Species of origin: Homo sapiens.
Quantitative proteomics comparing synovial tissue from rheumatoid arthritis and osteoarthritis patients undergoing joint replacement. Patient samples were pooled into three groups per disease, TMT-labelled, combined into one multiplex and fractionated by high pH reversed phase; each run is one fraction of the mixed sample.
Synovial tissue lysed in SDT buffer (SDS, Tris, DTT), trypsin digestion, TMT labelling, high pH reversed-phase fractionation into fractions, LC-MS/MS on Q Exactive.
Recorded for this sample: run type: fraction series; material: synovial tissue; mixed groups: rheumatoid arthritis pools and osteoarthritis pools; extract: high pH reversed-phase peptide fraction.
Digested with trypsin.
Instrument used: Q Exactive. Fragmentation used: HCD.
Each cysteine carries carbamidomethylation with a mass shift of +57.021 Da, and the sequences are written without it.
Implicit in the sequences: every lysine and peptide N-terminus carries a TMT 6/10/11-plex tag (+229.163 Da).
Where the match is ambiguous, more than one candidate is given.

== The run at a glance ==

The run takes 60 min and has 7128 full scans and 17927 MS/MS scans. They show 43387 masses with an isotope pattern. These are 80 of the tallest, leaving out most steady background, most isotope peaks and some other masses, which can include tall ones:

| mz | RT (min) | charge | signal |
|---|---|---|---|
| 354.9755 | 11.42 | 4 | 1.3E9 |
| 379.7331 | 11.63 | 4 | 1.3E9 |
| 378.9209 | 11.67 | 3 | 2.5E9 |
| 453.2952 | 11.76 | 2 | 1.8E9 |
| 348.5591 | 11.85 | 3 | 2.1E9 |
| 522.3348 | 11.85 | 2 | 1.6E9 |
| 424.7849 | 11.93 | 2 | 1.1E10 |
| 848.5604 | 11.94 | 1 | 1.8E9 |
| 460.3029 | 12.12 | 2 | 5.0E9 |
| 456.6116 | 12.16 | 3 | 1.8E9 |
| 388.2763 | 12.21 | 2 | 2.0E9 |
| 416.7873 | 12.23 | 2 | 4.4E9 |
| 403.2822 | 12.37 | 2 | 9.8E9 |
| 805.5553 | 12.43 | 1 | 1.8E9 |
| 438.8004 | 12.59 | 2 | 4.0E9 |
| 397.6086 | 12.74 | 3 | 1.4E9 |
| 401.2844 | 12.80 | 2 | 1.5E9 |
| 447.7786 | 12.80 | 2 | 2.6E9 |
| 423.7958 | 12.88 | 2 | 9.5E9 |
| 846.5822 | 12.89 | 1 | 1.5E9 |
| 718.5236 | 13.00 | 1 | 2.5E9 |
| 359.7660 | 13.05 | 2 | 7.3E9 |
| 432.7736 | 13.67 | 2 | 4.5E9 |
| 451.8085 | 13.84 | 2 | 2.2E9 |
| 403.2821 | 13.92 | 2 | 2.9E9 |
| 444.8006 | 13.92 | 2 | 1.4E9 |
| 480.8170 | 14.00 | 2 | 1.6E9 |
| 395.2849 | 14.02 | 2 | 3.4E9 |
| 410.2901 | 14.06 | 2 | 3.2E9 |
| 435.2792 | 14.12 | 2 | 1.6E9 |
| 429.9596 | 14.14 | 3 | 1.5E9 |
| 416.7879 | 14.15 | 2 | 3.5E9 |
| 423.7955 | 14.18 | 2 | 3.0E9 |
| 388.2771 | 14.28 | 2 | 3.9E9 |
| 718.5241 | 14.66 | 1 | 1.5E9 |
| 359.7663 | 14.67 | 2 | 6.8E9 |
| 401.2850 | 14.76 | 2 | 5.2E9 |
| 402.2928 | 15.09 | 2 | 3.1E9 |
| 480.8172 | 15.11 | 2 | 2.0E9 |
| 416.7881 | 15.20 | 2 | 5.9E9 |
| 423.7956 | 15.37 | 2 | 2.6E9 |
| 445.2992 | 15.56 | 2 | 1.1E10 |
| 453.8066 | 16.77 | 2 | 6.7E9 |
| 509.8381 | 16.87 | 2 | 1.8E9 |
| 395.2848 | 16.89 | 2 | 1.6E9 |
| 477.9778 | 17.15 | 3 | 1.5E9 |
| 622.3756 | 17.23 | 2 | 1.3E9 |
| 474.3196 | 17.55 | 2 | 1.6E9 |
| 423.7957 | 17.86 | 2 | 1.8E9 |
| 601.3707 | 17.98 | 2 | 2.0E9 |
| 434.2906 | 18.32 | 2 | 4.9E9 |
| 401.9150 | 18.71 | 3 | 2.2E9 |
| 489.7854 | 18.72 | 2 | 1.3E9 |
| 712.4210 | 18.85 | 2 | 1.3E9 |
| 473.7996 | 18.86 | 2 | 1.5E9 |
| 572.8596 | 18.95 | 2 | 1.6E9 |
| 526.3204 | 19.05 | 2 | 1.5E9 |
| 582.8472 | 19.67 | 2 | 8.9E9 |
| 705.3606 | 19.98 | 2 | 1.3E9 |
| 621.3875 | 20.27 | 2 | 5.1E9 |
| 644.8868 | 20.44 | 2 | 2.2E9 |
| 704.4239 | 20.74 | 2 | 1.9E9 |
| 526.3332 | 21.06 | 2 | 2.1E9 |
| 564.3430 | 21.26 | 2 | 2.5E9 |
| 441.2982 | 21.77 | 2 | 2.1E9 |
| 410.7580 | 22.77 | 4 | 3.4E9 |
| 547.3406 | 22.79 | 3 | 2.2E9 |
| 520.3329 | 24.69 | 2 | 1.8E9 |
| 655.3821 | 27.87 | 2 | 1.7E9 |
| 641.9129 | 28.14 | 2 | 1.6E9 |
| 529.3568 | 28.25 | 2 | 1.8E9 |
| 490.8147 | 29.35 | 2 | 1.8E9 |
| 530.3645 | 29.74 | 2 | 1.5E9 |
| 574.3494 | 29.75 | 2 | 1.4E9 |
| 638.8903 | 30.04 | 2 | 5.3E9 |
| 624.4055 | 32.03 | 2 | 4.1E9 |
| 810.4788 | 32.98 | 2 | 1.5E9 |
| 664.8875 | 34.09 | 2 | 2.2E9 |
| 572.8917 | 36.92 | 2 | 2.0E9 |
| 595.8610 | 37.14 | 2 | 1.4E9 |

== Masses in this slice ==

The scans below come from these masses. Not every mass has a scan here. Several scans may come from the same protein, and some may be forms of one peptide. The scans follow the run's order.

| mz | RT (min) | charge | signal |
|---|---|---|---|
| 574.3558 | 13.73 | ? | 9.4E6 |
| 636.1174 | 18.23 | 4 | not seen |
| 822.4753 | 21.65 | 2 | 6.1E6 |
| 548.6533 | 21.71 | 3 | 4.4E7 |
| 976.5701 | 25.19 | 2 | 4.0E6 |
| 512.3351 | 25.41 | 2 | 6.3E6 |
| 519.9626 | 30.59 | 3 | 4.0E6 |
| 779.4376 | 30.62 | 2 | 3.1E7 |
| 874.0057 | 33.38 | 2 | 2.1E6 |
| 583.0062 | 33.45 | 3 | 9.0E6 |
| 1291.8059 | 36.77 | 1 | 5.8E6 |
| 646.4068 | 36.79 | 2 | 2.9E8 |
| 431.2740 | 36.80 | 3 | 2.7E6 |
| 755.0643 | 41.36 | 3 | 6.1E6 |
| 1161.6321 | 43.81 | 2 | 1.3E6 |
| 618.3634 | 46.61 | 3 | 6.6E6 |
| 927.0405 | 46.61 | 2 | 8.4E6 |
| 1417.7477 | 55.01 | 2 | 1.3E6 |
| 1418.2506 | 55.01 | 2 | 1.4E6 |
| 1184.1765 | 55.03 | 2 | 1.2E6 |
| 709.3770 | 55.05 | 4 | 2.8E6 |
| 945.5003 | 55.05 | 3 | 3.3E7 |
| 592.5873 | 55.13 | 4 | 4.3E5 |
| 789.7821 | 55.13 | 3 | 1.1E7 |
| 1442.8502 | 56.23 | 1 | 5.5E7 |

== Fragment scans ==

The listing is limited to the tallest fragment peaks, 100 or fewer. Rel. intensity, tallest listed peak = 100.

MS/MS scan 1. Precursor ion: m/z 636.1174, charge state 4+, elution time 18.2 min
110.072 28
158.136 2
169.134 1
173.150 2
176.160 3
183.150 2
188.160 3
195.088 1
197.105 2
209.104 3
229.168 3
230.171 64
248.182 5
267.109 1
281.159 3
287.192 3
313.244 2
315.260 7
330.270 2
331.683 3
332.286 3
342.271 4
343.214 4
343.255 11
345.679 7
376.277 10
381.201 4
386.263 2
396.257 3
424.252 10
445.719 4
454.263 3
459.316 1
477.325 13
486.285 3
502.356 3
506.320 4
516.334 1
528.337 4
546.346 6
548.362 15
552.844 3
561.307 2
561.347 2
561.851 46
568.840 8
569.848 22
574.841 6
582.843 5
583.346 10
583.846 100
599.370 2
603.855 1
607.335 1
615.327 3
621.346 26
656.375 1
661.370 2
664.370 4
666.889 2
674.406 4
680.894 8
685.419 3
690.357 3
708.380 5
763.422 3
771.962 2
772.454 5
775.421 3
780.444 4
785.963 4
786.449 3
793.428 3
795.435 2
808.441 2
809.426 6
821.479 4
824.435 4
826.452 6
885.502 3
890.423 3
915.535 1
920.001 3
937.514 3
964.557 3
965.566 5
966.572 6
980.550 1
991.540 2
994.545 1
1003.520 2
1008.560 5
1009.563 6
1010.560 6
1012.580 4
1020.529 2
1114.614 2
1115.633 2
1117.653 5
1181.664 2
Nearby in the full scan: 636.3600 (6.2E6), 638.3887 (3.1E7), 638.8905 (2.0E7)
Call: GHHEAEIKPLAQSHATK (likely); else GHHEAELKPLAQSHATK (long shot)
From: Myoglobin (MB, P02144)
Interpreted peaks for the leading candidate: 230.171 = intact tag | 110.072 = imm H | 548.362 = y3 | 477.325 = y2 | 424.252 = b2 | 376.277 = y1 | 680.894 = b8^2 | 345.679 = b4^2 | 582.843 = y9-NH3^2 | 772.454 = y5 | 381.201 = b5^2 | 445.719 = b6^2 | 343.214 = y4^2 | 785.963 = b10^2 | 821.479 = b11^2 | 690.357 = b4 | 685.419 = y4 | 287.192 = b1 | 486.285 = y7^2 | 454.263 = b8^3 | 396.257 = a2 | 885.502 = b12^2 | 281.159 = b3^2 | 890.423 = b6 | 561.307 = b3 | 1003.520 = b7 | 459.316 = y2-H2O

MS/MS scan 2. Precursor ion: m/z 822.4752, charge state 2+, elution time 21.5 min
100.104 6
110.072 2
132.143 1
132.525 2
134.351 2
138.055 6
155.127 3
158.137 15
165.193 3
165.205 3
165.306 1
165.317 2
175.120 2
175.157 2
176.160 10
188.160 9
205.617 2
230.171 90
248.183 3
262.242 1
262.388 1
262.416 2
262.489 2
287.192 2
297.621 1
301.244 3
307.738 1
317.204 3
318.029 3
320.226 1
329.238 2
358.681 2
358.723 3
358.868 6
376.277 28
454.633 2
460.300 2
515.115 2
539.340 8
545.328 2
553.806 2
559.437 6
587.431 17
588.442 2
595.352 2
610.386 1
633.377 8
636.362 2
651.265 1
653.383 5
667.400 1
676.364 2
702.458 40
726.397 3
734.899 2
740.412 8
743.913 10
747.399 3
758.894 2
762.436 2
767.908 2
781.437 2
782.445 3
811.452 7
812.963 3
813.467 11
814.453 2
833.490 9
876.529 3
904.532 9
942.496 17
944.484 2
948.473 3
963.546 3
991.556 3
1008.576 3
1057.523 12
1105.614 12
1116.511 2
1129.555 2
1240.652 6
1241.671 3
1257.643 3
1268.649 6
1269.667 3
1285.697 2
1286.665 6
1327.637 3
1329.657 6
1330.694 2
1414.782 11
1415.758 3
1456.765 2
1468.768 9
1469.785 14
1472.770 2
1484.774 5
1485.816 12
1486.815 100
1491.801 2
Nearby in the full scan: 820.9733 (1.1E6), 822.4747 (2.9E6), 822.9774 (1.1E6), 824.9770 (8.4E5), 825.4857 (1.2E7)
Call: KDMASNYK (near certain)
From: Myoglobin (MB, P02144)
Interpreted peaks: 230.171 = intact tag | 702.458 = b2 | 376.277 = y1 | 587.431 = b1 | 942.496 = y6 | 1105.614 = b6 | 1057.523 = y7 | 813.467 = prec-H2O^2 | 904.532 = b4 | 833.490 = b3 | 740.412 = y4 | 539.340 = y2 | 811.452 = y5 | 559.437 = a1 | 1268.649 = b7 | 653.383 = y3 | 991.556 = b5 | 636.362 = y3-NH3

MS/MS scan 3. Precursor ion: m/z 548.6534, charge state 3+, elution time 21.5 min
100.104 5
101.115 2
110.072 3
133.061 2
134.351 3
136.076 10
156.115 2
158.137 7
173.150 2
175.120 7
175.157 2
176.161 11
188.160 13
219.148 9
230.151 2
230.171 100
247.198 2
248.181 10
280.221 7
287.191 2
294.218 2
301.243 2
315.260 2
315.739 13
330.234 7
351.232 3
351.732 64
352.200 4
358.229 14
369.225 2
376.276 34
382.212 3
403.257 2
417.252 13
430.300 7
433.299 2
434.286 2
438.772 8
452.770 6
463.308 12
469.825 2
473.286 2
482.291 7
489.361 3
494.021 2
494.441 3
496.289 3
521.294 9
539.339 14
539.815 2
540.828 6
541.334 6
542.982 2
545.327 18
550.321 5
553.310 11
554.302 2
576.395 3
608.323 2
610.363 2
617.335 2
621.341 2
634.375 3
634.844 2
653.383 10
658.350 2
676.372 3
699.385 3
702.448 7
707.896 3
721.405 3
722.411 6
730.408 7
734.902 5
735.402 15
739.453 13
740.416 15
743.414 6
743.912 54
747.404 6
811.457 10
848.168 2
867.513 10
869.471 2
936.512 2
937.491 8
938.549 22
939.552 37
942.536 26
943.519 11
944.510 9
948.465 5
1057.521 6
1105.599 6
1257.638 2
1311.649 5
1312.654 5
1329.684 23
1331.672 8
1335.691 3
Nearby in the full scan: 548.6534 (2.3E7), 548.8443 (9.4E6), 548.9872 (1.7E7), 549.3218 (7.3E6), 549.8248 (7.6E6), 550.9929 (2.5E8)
The same neutral mass as scan 2, in a different charge state and at about the same time. Recurring here: that scan's b2, b6, y1, y2, y3, y4, y5 and y7.
Call: KDMASNYK (near certain)
From: Myoglobin (MB, P02144)
Interpreted peaks: 230.171 = intact tag | 351.732 = b2^2 | 376.276 = y1 | 740.416 = y4 | 539.339 = y2 | 417.252 = b3^2 | 553.310 = b6^2 | 136.076 = imm Y | 811.457 = y5 | 653.383 = y3 | 702.448 = b2 | 1057.521 = y7 | 1105.599 = b6 | 452.770 = b4^2 | 722.411 = y4-H2O | 496.289 = b5^2 | 294.218 = b1^2 | 634.844 = b7^2 | 542.982 = prec-NH3^3

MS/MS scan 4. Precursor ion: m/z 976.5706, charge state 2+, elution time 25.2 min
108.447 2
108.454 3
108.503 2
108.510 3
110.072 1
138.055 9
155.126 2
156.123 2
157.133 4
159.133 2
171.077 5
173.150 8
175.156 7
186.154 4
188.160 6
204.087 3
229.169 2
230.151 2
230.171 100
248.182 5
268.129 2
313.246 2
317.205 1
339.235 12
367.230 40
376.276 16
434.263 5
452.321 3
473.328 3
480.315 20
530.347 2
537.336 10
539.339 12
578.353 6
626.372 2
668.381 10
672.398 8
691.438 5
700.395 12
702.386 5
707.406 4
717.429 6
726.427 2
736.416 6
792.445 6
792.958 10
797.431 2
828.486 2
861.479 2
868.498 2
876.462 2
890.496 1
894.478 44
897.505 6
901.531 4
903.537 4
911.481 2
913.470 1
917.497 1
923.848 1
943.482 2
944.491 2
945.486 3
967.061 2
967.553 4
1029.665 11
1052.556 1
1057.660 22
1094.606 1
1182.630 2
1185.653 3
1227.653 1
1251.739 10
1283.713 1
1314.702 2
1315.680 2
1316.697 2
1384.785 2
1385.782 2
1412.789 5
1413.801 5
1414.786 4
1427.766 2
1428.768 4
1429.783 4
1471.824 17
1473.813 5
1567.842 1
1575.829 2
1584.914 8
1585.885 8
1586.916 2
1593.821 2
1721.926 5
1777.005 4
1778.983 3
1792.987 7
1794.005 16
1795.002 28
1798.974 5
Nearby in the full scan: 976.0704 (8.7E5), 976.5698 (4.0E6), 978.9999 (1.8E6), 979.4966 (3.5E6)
Call: HLGYKPEEYK at M+1 (near certain)
From: Unconventional myosin-Ic (MYO1C, O00159)
Interpreted peaks: 230.171 = intact tag | 894.478 = y5 | 367.230 = b1 | 1057.660 = b5 | 480.315 = b2 | 1471.824 = y8 | 376.276 = y1 | 700.395 = b4 | 539.339 = y2 | 339.235 = a1 | 1029.665 = a5 | 792.958 = y9^2 | 537.336 = b3 | 668.381 = y3 | 1251.739 = y6 | 1584.914 = y9 | 578.353 = internal-GYK | 736.416 = y8^2 | 1413.801 = b8+i | 1412.789 = b8 | 691.438 = internal-LGYK | 1414.786 = y7 | 967.553 = prec-NH3^2 | 452.321 = a2 | 876.462 = y5-H2O | 967.061 = prec-H2O^2 | 797.431 = y4 | 626.372 = y6^2 | 110.072 = imm H

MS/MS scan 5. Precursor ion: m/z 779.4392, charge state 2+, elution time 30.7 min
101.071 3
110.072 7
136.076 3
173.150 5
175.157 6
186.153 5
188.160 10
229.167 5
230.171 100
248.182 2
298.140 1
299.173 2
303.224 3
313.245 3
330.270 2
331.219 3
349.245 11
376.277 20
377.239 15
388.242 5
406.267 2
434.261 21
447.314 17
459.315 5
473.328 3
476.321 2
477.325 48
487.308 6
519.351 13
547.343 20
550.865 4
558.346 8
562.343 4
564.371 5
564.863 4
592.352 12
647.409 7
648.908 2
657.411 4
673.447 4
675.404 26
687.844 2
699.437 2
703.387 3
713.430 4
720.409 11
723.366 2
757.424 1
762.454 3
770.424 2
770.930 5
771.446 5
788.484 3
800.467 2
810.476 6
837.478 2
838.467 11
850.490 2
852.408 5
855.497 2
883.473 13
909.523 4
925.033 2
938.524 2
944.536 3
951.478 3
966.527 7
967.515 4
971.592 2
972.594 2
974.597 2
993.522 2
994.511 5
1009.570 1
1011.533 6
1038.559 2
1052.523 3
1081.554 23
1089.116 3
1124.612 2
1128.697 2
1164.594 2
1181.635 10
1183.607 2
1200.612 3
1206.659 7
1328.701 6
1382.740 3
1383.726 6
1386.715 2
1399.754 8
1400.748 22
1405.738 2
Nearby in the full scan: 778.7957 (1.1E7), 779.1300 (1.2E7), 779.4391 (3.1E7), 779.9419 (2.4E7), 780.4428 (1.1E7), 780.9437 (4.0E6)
Call: FGLQYQDTK (near certain)
From: Moesin (MSN, P26038)
Interpreted peaks: 230.171 = intact tag | 477.325 = y2 | 675.404 = b4 | 1081.554 = b7 | 434.261 = b2 | 547.343 = b3 | 376.277 = y1 | 377.239 = b1 | 883.473 = y5 | 519.351 = a3 | 592.352 = y3 | 720.409 = y4 | 349.245 = a1 | 838.467 = b5 | 1181.635 = y8 | 647.409 = a4 | 966.527 = b6 | 810.476 = a5 | 1011.533 = y6 | 770.930 = prec-NH3^2 | 994.511 = y6-NH3 | 459.315 = y2-H2O | 703.387 = y4-NH3 | 101.071 = imm Q | 136.076 = imm Y | 299.173 = internal-GLQ | 406.267 = a2 | 1124.612 = y7 | 1164.594 = b8-H2O | 993.522 = y6-H2O

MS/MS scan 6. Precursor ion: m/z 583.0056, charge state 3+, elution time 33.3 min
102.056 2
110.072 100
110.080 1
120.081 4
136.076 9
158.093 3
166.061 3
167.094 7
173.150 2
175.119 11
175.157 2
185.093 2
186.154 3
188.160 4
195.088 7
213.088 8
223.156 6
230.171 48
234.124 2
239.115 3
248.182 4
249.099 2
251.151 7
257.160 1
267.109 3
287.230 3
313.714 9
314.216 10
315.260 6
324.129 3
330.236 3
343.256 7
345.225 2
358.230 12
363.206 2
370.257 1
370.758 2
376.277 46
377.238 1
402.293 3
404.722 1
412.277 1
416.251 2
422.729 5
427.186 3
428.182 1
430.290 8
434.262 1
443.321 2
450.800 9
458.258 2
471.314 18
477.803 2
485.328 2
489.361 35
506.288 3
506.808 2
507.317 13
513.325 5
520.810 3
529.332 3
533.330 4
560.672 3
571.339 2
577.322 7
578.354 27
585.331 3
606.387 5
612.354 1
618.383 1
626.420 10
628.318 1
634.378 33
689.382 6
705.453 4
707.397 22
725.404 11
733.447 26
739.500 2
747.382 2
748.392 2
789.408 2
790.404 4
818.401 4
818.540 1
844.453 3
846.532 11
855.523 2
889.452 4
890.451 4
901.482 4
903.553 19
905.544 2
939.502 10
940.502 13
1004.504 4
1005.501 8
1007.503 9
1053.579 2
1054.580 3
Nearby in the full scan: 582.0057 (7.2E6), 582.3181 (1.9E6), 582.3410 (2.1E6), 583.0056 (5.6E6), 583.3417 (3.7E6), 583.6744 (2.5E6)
Call: QLYVLGHEAMK (near certain)
From: Ubiquitin-like modifier-activating enzyme 1 (UBA1, P22314)
Interpreted peaks: 110.072 = imm H | 230.171 = intact tag | 376.277 = y1 | 634.378 = b3 | 578.354 = y3 | 733.447 = b4 | 707.397 = y4 | 903.553 = b6 | 471.314 = b2 | 507.317 = y2 | 358.230 = b1 | 846.532 = b5 | 136.076 = imm Y | 167.094 = internal-GH-CO | 195.088 = internal-GH | 689.382 = y4-H2O | 606.387 = a3 | 422.729 = y5^2 | 705.453 = a4 | 901.482 = y6 | 324.129 = internal-GHE | 239.115 = internal-HE-CO | 267.109 = internal-HE | 520.810 = b7^2 | 585.331 = b8^2 | 844.453 = y5 | 330.236 = a1 | 443.321 = a2 | 102.056 = imm E | 249.099 = internal-HE-H2O | 818.540 = a5

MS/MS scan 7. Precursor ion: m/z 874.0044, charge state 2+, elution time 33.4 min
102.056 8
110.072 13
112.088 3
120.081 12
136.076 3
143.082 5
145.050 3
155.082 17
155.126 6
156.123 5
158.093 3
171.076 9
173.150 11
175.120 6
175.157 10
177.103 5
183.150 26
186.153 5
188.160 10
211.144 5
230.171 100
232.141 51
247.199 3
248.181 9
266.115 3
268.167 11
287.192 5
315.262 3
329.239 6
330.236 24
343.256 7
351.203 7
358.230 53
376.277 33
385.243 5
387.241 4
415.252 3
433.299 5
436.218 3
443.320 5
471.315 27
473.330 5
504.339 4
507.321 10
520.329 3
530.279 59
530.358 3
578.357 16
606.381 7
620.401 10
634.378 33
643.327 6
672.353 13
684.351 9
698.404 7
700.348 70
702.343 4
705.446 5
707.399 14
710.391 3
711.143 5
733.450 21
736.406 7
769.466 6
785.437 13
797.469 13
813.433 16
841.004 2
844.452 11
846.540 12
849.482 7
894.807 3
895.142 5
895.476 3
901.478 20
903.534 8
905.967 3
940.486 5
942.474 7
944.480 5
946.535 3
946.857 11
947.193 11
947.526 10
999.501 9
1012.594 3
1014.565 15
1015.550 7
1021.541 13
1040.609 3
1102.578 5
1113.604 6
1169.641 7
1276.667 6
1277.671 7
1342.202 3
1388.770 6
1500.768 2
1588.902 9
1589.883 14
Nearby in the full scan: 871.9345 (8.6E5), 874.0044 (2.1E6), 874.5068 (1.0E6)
Same neutral mass as scan 6, at another charge and at about the same time. Recurring here: that scan's b5, b6, y1, y2, y3, y4, y5 and y6.
Call: QLYVLGHEAMK (near certain)
From: Ubiquitin-like modifier-activating enzyme 1 (UBA1, P22314)
Interpreted peaks: 230.171 = intact tag | 358.230 = b1 | 634.378 = b3 | 376.277 = y1 | 471.315 = b2 | 330.236 = a1 | 733.450 = b4 | 901.478 = y6 | 578.357 = y3 | 1014.565 = y7 | 707.399 = y4 | 110.072 = imm H | 846.540 = b5 | 844.452 = y5 | 507.321 = y2 | 102.056 = imm E | 903.534 = b6 | 1169.641 = b8 | 606.381 = a3 | 443.320 = a2 | 136.076 = imm Y | 1040.609 = b7

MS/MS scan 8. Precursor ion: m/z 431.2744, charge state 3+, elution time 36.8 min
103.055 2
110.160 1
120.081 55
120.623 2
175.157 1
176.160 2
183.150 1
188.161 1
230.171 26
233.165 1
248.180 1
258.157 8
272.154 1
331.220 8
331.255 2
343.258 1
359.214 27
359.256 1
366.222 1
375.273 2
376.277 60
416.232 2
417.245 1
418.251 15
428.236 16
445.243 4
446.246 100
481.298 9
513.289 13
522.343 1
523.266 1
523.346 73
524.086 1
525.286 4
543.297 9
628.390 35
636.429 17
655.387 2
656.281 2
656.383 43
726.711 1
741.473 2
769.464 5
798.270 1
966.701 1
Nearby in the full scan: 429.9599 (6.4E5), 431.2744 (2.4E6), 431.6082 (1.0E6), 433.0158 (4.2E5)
Call: ESPLLFK (near certain)
From: Moesin (MSN, P26038)
Interpreted peaks: 446.246 = b2 | 523.346 = y2 | 376.277 = y1 | 120.081 = imm F | 656.383 = b4 | 628.390 = a4 | 359.214 = b1 | 230.171 = intact tag | 636.429 = y3 | 428.236 = b2-H2O | 418.251 = a2 | 543.297 = b3 | 331.220 = a1 | 769.464 = b5 | 525.286 = b3-H2O | 741.473 = a5

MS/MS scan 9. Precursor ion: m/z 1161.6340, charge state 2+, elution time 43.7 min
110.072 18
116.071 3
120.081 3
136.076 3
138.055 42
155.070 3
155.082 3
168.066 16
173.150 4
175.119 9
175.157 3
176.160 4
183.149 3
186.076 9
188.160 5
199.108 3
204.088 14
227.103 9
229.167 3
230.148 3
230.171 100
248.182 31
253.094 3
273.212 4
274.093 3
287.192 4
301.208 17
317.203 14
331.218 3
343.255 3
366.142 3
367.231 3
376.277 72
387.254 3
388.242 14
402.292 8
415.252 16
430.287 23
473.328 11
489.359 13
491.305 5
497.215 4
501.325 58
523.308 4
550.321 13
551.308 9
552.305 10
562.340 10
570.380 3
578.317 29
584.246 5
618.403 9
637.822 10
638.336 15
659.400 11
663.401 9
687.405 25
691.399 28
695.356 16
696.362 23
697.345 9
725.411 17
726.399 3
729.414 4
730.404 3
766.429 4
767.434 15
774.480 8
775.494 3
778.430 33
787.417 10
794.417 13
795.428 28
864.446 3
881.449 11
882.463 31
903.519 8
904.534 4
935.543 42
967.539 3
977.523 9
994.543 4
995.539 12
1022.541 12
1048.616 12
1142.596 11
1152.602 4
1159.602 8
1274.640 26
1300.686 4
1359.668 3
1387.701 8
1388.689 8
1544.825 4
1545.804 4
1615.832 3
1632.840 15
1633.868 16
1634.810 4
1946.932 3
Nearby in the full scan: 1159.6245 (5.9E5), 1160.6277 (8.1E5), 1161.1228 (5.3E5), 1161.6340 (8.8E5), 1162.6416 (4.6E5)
Call: GQYISPFHDIPIYADK (near certain)
From: Inorganic pyrophosphatase (PPA1, Q15181)
Interpreted peaks: 230.171 = intact tag | 376.277 = y1 | 935.543 = y6 | 778.430 = b5 | 578.317 = b3 | 691.399 = b4 | 1274.640 = b9 | 110.072 = imm H | 725.411 = y4 | 415.252 = b2 | 550.321 = a3 | 1022.541 = b7 | 1048.616 = y7 | 1142.596 = b8-NH3 | 637.822 = b9^2 | 562.340 = y3 | 663.401 = a4 | 1159.602 = b8 | 1387.701 = b10 | 491.305 = y2 | 1544.825 = y11 | 497.215 = internal-PFHD | 1300.686 = y9 | 287.192 = b1 | 120.081 = imm F | 136.076 = imm Y | 387.254 = a2

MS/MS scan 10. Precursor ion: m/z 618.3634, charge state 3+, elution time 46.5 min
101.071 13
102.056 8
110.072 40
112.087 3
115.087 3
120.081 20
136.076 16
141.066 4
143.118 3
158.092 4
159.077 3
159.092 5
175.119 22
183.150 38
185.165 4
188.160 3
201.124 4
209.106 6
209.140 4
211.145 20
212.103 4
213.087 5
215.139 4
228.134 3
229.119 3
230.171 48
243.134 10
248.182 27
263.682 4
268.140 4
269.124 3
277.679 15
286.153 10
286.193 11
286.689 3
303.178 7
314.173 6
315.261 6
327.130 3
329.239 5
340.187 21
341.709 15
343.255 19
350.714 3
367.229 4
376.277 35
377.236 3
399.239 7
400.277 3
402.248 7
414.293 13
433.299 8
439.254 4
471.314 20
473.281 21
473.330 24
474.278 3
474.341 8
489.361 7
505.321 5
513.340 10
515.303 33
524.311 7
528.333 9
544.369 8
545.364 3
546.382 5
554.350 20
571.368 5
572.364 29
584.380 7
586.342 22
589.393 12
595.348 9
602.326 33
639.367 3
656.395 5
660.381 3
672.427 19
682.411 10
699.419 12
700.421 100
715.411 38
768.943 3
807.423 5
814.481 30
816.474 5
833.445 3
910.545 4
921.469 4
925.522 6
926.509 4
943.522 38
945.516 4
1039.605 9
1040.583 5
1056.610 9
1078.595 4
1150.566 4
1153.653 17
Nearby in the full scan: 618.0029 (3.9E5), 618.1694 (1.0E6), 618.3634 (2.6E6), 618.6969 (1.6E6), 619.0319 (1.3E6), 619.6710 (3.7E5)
Call: LAGTQPLEVLEAVQR (near certain)
From: Ubiquitin-like modifier-activating enzyme 1 (UBA1, P22314)
Interpreted peaks: 700.421 = b5 | 230.171 = intact tag | 715.411 = y6 | 943.522 = y8 | 602.326 = y5 | 814.481 = y7 | 572.364 = b4 | 175.119 = y1 | 340.187 = internal-PLE | 473.281 = y4 | 471.314 = b3 | 554.350 = b4-H2O | 672.427 = a5 | 343.255 = b1 | 1153.653 = y10 | 414.293 = b2 | 101.071 = imm Q | 286.153 = y2-NH3 | 682.411 = b5-H2O | 1039.605 = b8 | 1056.610 = y9 | 102.056 = imm E | 544.369 = a4 | 303.178 = y2 | 402.248 = y3 | 315.261 = a1 | 314.173 = internal-LEA | 158.092 = y1-NH3 | 439.254 = internal-PLEV | 112.087 = imm R-NH3

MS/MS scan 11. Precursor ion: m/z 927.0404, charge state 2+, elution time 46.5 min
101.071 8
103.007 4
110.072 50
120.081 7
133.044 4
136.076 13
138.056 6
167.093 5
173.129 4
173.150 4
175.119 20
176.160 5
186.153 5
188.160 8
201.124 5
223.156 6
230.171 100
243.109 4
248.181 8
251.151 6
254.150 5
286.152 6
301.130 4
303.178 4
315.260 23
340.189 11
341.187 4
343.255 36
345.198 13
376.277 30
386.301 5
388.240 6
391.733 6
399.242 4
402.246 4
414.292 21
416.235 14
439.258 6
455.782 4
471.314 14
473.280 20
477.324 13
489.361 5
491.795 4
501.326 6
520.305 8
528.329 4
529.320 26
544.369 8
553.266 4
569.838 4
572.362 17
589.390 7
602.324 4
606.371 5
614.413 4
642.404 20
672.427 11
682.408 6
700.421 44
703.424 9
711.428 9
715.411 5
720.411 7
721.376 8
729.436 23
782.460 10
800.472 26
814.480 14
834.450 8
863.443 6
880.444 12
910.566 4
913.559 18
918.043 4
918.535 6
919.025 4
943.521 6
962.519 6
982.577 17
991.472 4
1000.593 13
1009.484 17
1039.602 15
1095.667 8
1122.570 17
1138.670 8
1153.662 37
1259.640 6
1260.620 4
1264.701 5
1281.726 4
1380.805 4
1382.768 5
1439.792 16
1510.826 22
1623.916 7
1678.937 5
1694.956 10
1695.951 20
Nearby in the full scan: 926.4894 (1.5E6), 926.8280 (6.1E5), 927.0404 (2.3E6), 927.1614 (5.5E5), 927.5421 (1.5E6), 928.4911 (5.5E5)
The same neutral mass as scan 10, at another charge and at about the same time. The peaks in common include that scan's y2, y3, y4, y5, y6, y7, y8 and y10.
Call: LAGTQPLEVLEAVQR (near certain)
From: Ubiquitin-like modifier-activating enzyme 1 (UBA1, P22314)
Interpreted peaks: 230.171 = intact tag | 700.421 = b5 | 1153.662 = y10 | 343.255 = b1 | 315.260 = a1 | 1510.826 = y14 | 414.292 = b2 | 175.119 = y1 | 473.280 = y4 | 572.362 = b4 | 1439.792 = y13 | 1039.602 = b8 | 471.314 = b3 | 814.480 = y7 | 672.427 = a5 | 340.189 = internal-PLE | 101.071 = imm Q | 1138.670 = b9 | 544.369 = a4 | 286.152 = y2-NH3 | 918.535 = prec-NH3^2 | 682.408 = b5-H2O | 943.521 = y8 | 439.258 = internal-PLEV | 1382.768 = y12 | 715.411 = y6 | 1264.701 = y11-NH3 | 386.301 = a2 | 1380.805 = b11 | 1281.726 = y11 | 910.566 = b7 | 402.246 = y3 | 918.043 = prec-H2O^2 | 303.178 = y2 | 602.324 = y5

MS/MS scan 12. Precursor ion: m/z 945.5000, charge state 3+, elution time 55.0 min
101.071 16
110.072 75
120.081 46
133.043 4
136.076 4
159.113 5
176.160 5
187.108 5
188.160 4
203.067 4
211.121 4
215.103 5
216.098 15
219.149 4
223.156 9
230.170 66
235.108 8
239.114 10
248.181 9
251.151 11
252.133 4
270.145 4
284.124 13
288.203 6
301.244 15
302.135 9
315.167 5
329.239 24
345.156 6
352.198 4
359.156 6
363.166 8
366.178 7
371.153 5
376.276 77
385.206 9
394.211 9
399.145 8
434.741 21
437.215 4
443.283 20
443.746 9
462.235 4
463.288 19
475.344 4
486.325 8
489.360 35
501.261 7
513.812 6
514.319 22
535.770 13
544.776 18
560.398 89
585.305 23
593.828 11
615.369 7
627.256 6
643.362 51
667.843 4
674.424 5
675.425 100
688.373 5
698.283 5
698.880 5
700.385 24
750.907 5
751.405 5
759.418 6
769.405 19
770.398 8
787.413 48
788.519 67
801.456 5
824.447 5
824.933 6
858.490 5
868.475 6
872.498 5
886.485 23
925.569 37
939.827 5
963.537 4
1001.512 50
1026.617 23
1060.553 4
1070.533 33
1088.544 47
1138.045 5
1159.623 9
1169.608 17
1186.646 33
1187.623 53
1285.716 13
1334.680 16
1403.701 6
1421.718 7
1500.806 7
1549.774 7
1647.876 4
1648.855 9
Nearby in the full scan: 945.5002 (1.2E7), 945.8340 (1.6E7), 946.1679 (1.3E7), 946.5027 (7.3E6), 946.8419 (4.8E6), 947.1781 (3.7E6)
Call: VNAEGSVDSVFSQVCTHLDALK (near certain)
From: Adenylate kinase isoenzyme 1 (AK1, P00568)
Interpreted peaks: 675.425 = y4 | 560.398 = y3 | 376.276 = y1 | 110.072 = imm H | 230.170 = intact tag | 1187.623 = b10 | 643.362 = b4 | 1001.512 = b8 | 787.413 = b6 | 1088.544 = b9 | 120.081 = imm F | 925.569 = y6 | 489.360 = y2 | 1070.533 = b9-H2O | 1186.646 = y8 | 329.239 = b1 | 700.385 = b5 | 886.485 = b7 | 1026.617 = y7 | 514.319 = b3 | 443.283 = b2 | 769.405 = b6-H2O | 463.288 = y6^2 | 1169.608 = b10-H2O | 101.071 = imm Q | 1334.680 = b11 | 216.098 = internal-SQ | 301.244 = a1 | 284.124 = internal-SVD-H2O | 1285.716 = y9 | 593.828 = y8^2 | 251.151 = internal-HL | 239.114 = internal-TH | 223.156 = internal-HL-CO | 302.135 = internal-SVD | 1159.623 = a10 | 1648.855 = b14 | 235.108 = internal-FS | 363.166 = internal-FSQ | 486.325 = a3 | 399.145 = internal-CTH | 1421.718 = b12 | 1500.806 = y11 | 366.178 = internal-HLD | 1549.774 = b13 | 615.369 = a4 | 759.418 = a6 | 513.812 = y7^2 | 1403.701 = b12-H2O | 345.156 = internal-FSQ-H2O | 868.475 = b7-H2O | 359.156 = internal-GSVD | 315.167 = internal-SQV | 215.103 = internal-VD | 858.490 = a7 | 1138.045 = b19^2 | 751.405 = y11^2+i | 750.907 = y11^2 | 698.880 = y10-NH3^2 | 159.113 = internal-SV-CO | 824.447 = y12^2 | 187.108 = internal-SV | 939.827 = prec-NH3^3 | 203.067 = internal-DS | 1647.876 = y12 | 437.215 = internal-HLDA | 352.198 = internal-THL | 133.043 = imm C(cam) | 1060.553 = a9 | 211.121 = internal-TH-CO | 462.235 = internal-VFSQ

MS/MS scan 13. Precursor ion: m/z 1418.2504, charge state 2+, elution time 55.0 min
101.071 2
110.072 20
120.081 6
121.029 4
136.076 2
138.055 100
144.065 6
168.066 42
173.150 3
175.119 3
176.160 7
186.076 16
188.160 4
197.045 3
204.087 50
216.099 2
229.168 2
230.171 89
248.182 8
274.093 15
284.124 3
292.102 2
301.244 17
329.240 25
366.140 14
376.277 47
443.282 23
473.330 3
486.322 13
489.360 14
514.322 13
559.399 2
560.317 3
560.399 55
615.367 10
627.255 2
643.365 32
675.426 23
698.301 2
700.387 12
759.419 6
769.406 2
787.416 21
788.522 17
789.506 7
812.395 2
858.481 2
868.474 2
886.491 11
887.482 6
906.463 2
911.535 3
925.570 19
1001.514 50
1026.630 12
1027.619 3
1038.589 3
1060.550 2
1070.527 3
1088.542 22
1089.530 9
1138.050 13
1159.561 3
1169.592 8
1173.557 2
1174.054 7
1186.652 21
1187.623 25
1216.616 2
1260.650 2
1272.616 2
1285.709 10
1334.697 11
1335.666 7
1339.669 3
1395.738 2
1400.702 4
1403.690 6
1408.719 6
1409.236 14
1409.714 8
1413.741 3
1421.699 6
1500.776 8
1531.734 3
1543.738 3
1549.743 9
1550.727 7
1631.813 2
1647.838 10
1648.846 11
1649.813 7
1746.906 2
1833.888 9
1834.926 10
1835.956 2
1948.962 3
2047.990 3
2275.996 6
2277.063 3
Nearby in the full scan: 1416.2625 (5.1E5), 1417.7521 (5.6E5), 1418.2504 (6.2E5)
Call: VNAEGSVDSVFSQVCTHLDALK at M+1 (near certain)
From: Adenylate kinase isoenzyme 1 (AK1, P00568)
Interpreted peaks: 230.171 = intact tag | 560.399 = y3 | 1001.514 = b8 | 376.277 = y1 | 643.365 = b4 | 1187.623 = b10 | 329.240 = b1 | 443.282 = b2 | 675.426 = y4 | 1088.542 = b9 | 787.416 = b6 | 1186.652 = y8 | 110.072 = imm H | 925.570 = y6 | 301.244 = a1 | 788.522 = y5 | 489.360 = y2 | 1409.236 = prec-NH3^2 | 514.322 = b3 | 1138.050 = b19^2 | 486.322 = a3 | 1026.630 = y7 | 700.387 = b5 | 1648.846 = b14 | 886.491 = b7 | 1334.697 = b11 | 1285.709 = y9 | 615.367 = a4 | 1549.743 = b13 | 1169.592 = b10-H2O | 1174.054 = b20^2+i | 1408.719 = prec-H2O^2 | 120.081 = imm F | 759.419 = a6 | 1421.699 = b12 | 1403.690 = b12-H2O | 1070.527 = b9-H2O | 1531.734 = b13-H2O | 101.071 = imm Q | 1173.557 = b20^2 | 1395.738 = y10-H2O | 1060.550 = a9 | 769.406 = b6-H2O | 216.099 = internal-SQ | 1631.813 = b14-NH3 | 868.474 = b7-H2O

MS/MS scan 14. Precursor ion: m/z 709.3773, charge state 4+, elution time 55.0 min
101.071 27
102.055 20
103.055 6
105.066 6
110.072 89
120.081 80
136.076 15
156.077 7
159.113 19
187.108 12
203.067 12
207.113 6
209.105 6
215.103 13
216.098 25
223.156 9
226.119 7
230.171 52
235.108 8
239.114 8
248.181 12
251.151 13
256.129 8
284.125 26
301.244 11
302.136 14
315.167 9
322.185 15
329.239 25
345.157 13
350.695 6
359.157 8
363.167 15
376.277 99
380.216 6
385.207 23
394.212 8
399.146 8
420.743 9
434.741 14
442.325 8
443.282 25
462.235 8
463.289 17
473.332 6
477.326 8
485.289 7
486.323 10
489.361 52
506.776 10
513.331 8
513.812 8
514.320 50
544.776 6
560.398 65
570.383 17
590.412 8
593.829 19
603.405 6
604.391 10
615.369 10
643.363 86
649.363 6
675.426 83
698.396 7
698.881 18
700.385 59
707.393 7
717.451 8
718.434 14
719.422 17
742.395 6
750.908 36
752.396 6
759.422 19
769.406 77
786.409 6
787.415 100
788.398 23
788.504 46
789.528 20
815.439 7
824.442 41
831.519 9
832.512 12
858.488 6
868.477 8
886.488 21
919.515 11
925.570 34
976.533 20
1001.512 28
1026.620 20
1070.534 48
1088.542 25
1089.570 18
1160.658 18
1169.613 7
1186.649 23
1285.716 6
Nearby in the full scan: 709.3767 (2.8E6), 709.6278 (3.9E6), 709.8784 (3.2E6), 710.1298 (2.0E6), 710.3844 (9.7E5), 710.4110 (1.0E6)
The same neutral mass as scan 12, at another charge and at about the same time. Shared peaks include that scan's y6^2, y7, y7^2, y8, y8^2, y9, y11^2 and y12^2.
Call: VNAEGSVDSVFSQVCTHLDALK (near certain)
From: Adenylate kinase isoenzyme 1 (AK1, P00568)
Interpreted peaks: 787.415 = b6 | 376.277 = y1 | 110.072 = imm H | 643.363 = b4 | 675.426 = y4 | 120.081 = imm F | 769.406 = b6-H2O | 560.398 = y3 | 700.385 = b5 | 230.171 = intact tag | 489.361 = y2 | 514.320 = b3 | 1070.534 = b9-H2O | 788.504 = y5 | 824.442 = y12^2 | 750.908 = y11^2 | 925.570 = y6 | 1001.512 = b8 | 101.071 = imm Q | 284.125 = internal-SVD-H2O | 216.098 = internal-SQ | 1088.542 = b9 | 443.282 = b2 | 329.239 = b1 | 1186.649 = y8 | 886.488 = b7 | 1026.620 = y7 | 102.055 = imm E | 759.422 = a6 | 593.829 = y8^2 | 159.113 = internal-SV-CO | 698.881 = y10-NH3^2 | 463.289 = y6^2 | 363.167 = internal-FSQ | 302.136 = internal-SVD | 251.151 = internal-HL | 215.103 = internal-VD | 345.157 = internal-FSQ-H2O | 187.108 = internal-SV | 203.067 = internal-DS | 301.244 = a1 | 615.369 = a4 | 486.323 = a3 | 315.167 = internal-SQV | 223.156 = internal-HL-CO | 359.157 = internal-GSVD | 239.114 = internal-TH | 868.477 = b7-H2O | 399.146 = internal-CTH | 235.108 = internal-FS | 462.235 = internal-VFSQ | 513.812 = y7^2 | 707.393 = y10^2 | 1169.613 = b10-H2O | 815.439 = y12-H2O^2 | 858.488 = a7 | 1285.716 = y9 | 742.395 = y11-NH3^2 | 207.113 = internal-FS-CO

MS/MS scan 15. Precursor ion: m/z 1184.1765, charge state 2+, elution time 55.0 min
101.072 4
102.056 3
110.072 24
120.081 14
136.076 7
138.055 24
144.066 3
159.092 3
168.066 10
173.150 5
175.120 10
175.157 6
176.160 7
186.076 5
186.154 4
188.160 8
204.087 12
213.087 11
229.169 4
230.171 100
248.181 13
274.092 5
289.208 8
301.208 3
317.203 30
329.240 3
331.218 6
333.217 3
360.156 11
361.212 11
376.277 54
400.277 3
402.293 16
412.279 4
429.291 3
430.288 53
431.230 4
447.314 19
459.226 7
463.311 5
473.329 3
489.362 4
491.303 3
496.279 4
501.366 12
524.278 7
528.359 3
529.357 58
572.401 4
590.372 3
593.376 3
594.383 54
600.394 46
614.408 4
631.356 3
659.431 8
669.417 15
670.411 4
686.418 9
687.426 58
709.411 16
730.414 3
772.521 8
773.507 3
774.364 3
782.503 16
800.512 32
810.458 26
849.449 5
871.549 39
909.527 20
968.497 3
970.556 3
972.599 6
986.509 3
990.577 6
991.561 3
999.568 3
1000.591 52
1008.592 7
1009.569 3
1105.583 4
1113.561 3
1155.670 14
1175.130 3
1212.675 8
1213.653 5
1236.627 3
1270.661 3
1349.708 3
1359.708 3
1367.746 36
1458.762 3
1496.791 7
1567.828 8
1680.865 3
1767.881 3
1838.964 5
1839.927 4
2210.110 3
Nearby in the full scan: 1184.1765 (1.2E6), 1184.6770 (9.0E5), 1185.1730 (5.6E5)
Call: SLVASLAEPDFVVTDFAK (very likely)
From: Ubiquitin-like modifier-activating enzyme 1 (UBA1, P22314)
Interpreted peaks: 230.171 = intact tag | 529.357 = b3 | 687.426 = b5 | 376.277 = y1 | 594.383 = y3 | 430.288 = b2 | 1000.591 = b8 | 600.394 = b4 | 871.549 = b7 | 1367.746 = y10 | 800.512 = b6 | 317.203 = b1 | 810.458 = y5 | 909.527 = y6 | 447.314 = y2 | 709.411 = y4 | 782.503 = b6-H2O | 402.293 = a2 | 669.417 = b5-H2O | 1155.670 = y8 | 120.081 = imm F | 501.366 = a3 | 360.156 = internal-PDF | 213.087 = internal-PD | 1212.675 = b10 | 1567.828 = y12 | 772.521 = a6 | 659.431 = a5 | 289.208 = a1 | 1008.592 = y7 | 459.226 = internal-PDFV | 1496.791 = y11 | 990.577 = y7-H2O | 972.599 = a8 | 1838.964 = y15 | 572.401 = a4 | 412.279 = b2-H2O | 102.056 = imm E | 991.561 = y7-NH3

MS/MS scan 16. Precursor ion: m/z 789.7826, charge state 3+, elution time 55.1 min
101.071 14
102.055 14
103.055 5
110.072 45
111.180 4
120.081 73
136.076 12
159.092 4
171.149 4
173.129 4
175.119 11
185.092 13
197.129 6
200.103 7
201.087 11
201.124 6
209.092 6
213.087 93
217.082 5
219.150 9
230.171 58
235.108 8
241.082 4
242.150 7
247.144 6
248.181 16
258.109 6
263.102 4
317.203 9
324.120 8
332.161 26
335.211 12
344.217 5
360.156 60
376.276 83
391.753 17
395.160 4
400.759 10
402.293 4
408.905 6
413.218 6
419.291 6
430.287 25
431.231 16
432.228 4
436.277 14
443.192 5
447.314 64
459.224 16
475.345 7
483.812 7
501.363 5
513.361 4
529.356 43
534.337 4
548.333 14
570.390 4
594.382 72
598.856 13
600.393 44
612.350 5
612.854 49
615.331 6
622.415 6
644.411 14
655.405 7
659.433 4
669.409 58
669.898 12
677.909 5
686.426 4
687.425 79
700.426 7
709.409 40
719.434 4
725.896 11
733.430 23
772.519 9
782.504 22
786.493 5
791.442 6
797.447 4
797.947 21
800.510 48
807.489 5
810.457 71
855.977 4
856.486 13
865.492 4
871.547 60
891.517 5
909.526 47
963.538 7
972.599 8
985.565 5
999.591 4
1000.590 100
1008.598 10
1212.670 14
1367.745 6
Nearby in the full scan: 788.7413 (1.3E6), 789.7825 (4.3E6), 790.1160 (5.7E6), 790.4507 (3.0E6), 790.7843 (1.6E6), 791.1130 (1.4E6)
Same neutral mass as scan 15, at another charge and at about the same time. Recurring here: scan 15's y1, y2, y3, y4, y5, y6, y7 and y10.
Call: SLVASLAEPDFVVTDFAK (near certain)
From: Ubiquitin-like modifier-activating enzyme 1 (UBA1, P22314)
Interpreted peaks: 1000.590 = b8 | 213.087 = internal-PD | 376.276 = y1 | 687.425 = b5 | 120.081 = imm F | 594.382 = y3 | 810.457 = y5 | 447.314 = y2 | 360.156 = internal-PDF | 871.547 = b7 | 669.409 = b5-H2O | 230.171 = intact tag | 800.510 = b6 | 909.526 = y6 | 600.393 = b4 | 529.356 = b3 | 709.409 = y4 | 430.287 = b2 | 782.504 = b6-H2O | 459.224 = internal-PDFV | 102.055 = imm E | 1212.670 = b10 | 185.092 = internal-PD-CO | 201.087 = internal-AE | 1008.598 = y7 | 317.203 = b1 | 219.150 = internal-FV-CO | 772.519 = a6 | 235.108 = internal-DF-CO | 972.599 = a8 | 201.124 = internal-SL | 1367.745 = y10 | 247.144 = internal-FV | 501.363 = a3 | 891.517 = y6-H2O | 217.082 = internal-TD | 659.433 = a5 | 402.293 = a2 | 263.102 = internal-DF | 173.129 = internal-SL-CO

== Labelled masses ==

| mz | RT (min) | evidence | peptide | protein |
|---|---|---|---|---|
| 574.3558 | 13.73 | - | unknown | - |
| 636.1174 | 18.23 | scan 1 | GHHEAEIKPLAQSHATK (I or L uncertain) | MB |
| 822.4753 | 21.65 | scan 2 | KDMASNYK | MB |
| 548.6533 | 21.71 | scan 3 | KDMASNYK | MB |
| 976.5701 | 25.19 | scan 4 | HLGYKPEEYK at M+1 | MYO1C |
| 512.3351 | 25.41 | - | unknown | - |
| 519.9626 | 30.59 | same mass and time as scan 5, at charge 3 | FGLQYQDTK | MSN |
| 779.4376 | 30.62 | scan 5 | FGLQYQDTK | MSN |
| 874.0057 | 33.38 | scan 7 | QLYVLGHEAMK | UBA1 |
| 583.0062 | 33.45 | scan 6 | QLYVLGHEAMK | UBA1 |
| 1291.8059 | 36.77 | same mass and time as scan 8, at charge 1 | ESPLLFK | MSN |
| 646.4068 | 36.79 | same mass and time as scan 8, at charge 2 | ESPLLFK | MSN |
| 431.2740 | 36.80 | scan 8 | ESPLLFK | MSN |
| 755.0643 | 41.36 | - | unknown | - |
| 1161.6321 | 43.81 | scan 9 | GQYISPFHDIPIYADK | PPA1 |
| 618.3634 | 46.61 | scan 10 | LAGTQPLEVLEAVQR | UBA1 |
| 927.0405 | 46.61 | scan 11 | LAGTQPLEVLEAVQR | UBA1 |
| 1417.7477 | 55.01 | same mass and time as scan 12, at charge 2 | VNAEGSVDSVFSQVCTHLDALK | AK1 |
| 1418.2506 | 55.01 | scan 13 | VNAEGSVDSVFSQVCTHLDALK at M+1 | AK1 |
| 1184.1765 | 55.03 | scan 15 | SLVASLAEPDFVVTDFAK | UBA1 |
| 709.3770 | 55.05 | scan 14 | VNAEGSVDSVFSQVCTHLDALK | AK1 |
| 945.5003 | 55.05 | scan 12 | VNAEGSVDSVFSQVCTHLDALK | AK1 |
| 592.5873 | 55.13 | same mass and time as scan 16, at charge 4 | SLVASLAEPDFVVTDFAK | UBA1 |
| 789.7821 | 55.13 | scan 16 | SLVASLAEPDFVVTDFAK | UBA1 |
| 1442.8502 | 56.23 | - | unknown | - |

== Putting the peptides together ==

- Scans 1, 2 and 3: 2 peptides of Myoglobin (MB, P02144). These scans cover residues 81-97 and 141-148 of its 154 residues.
- Scans 5 and 8: 2 peptides of Moesin (MSN, P26038). These scans cover residues 45-53 and 73-79 of its 577 residues.
- Scans 6, 7, 10, 11, 15 and 16: 3 peptides of Ubiquitin-like modifier-activating enzyme 1 (UBA1, P22314). These scans cover residues 58-68, 305-322 and 679-693 of its 1058 residues.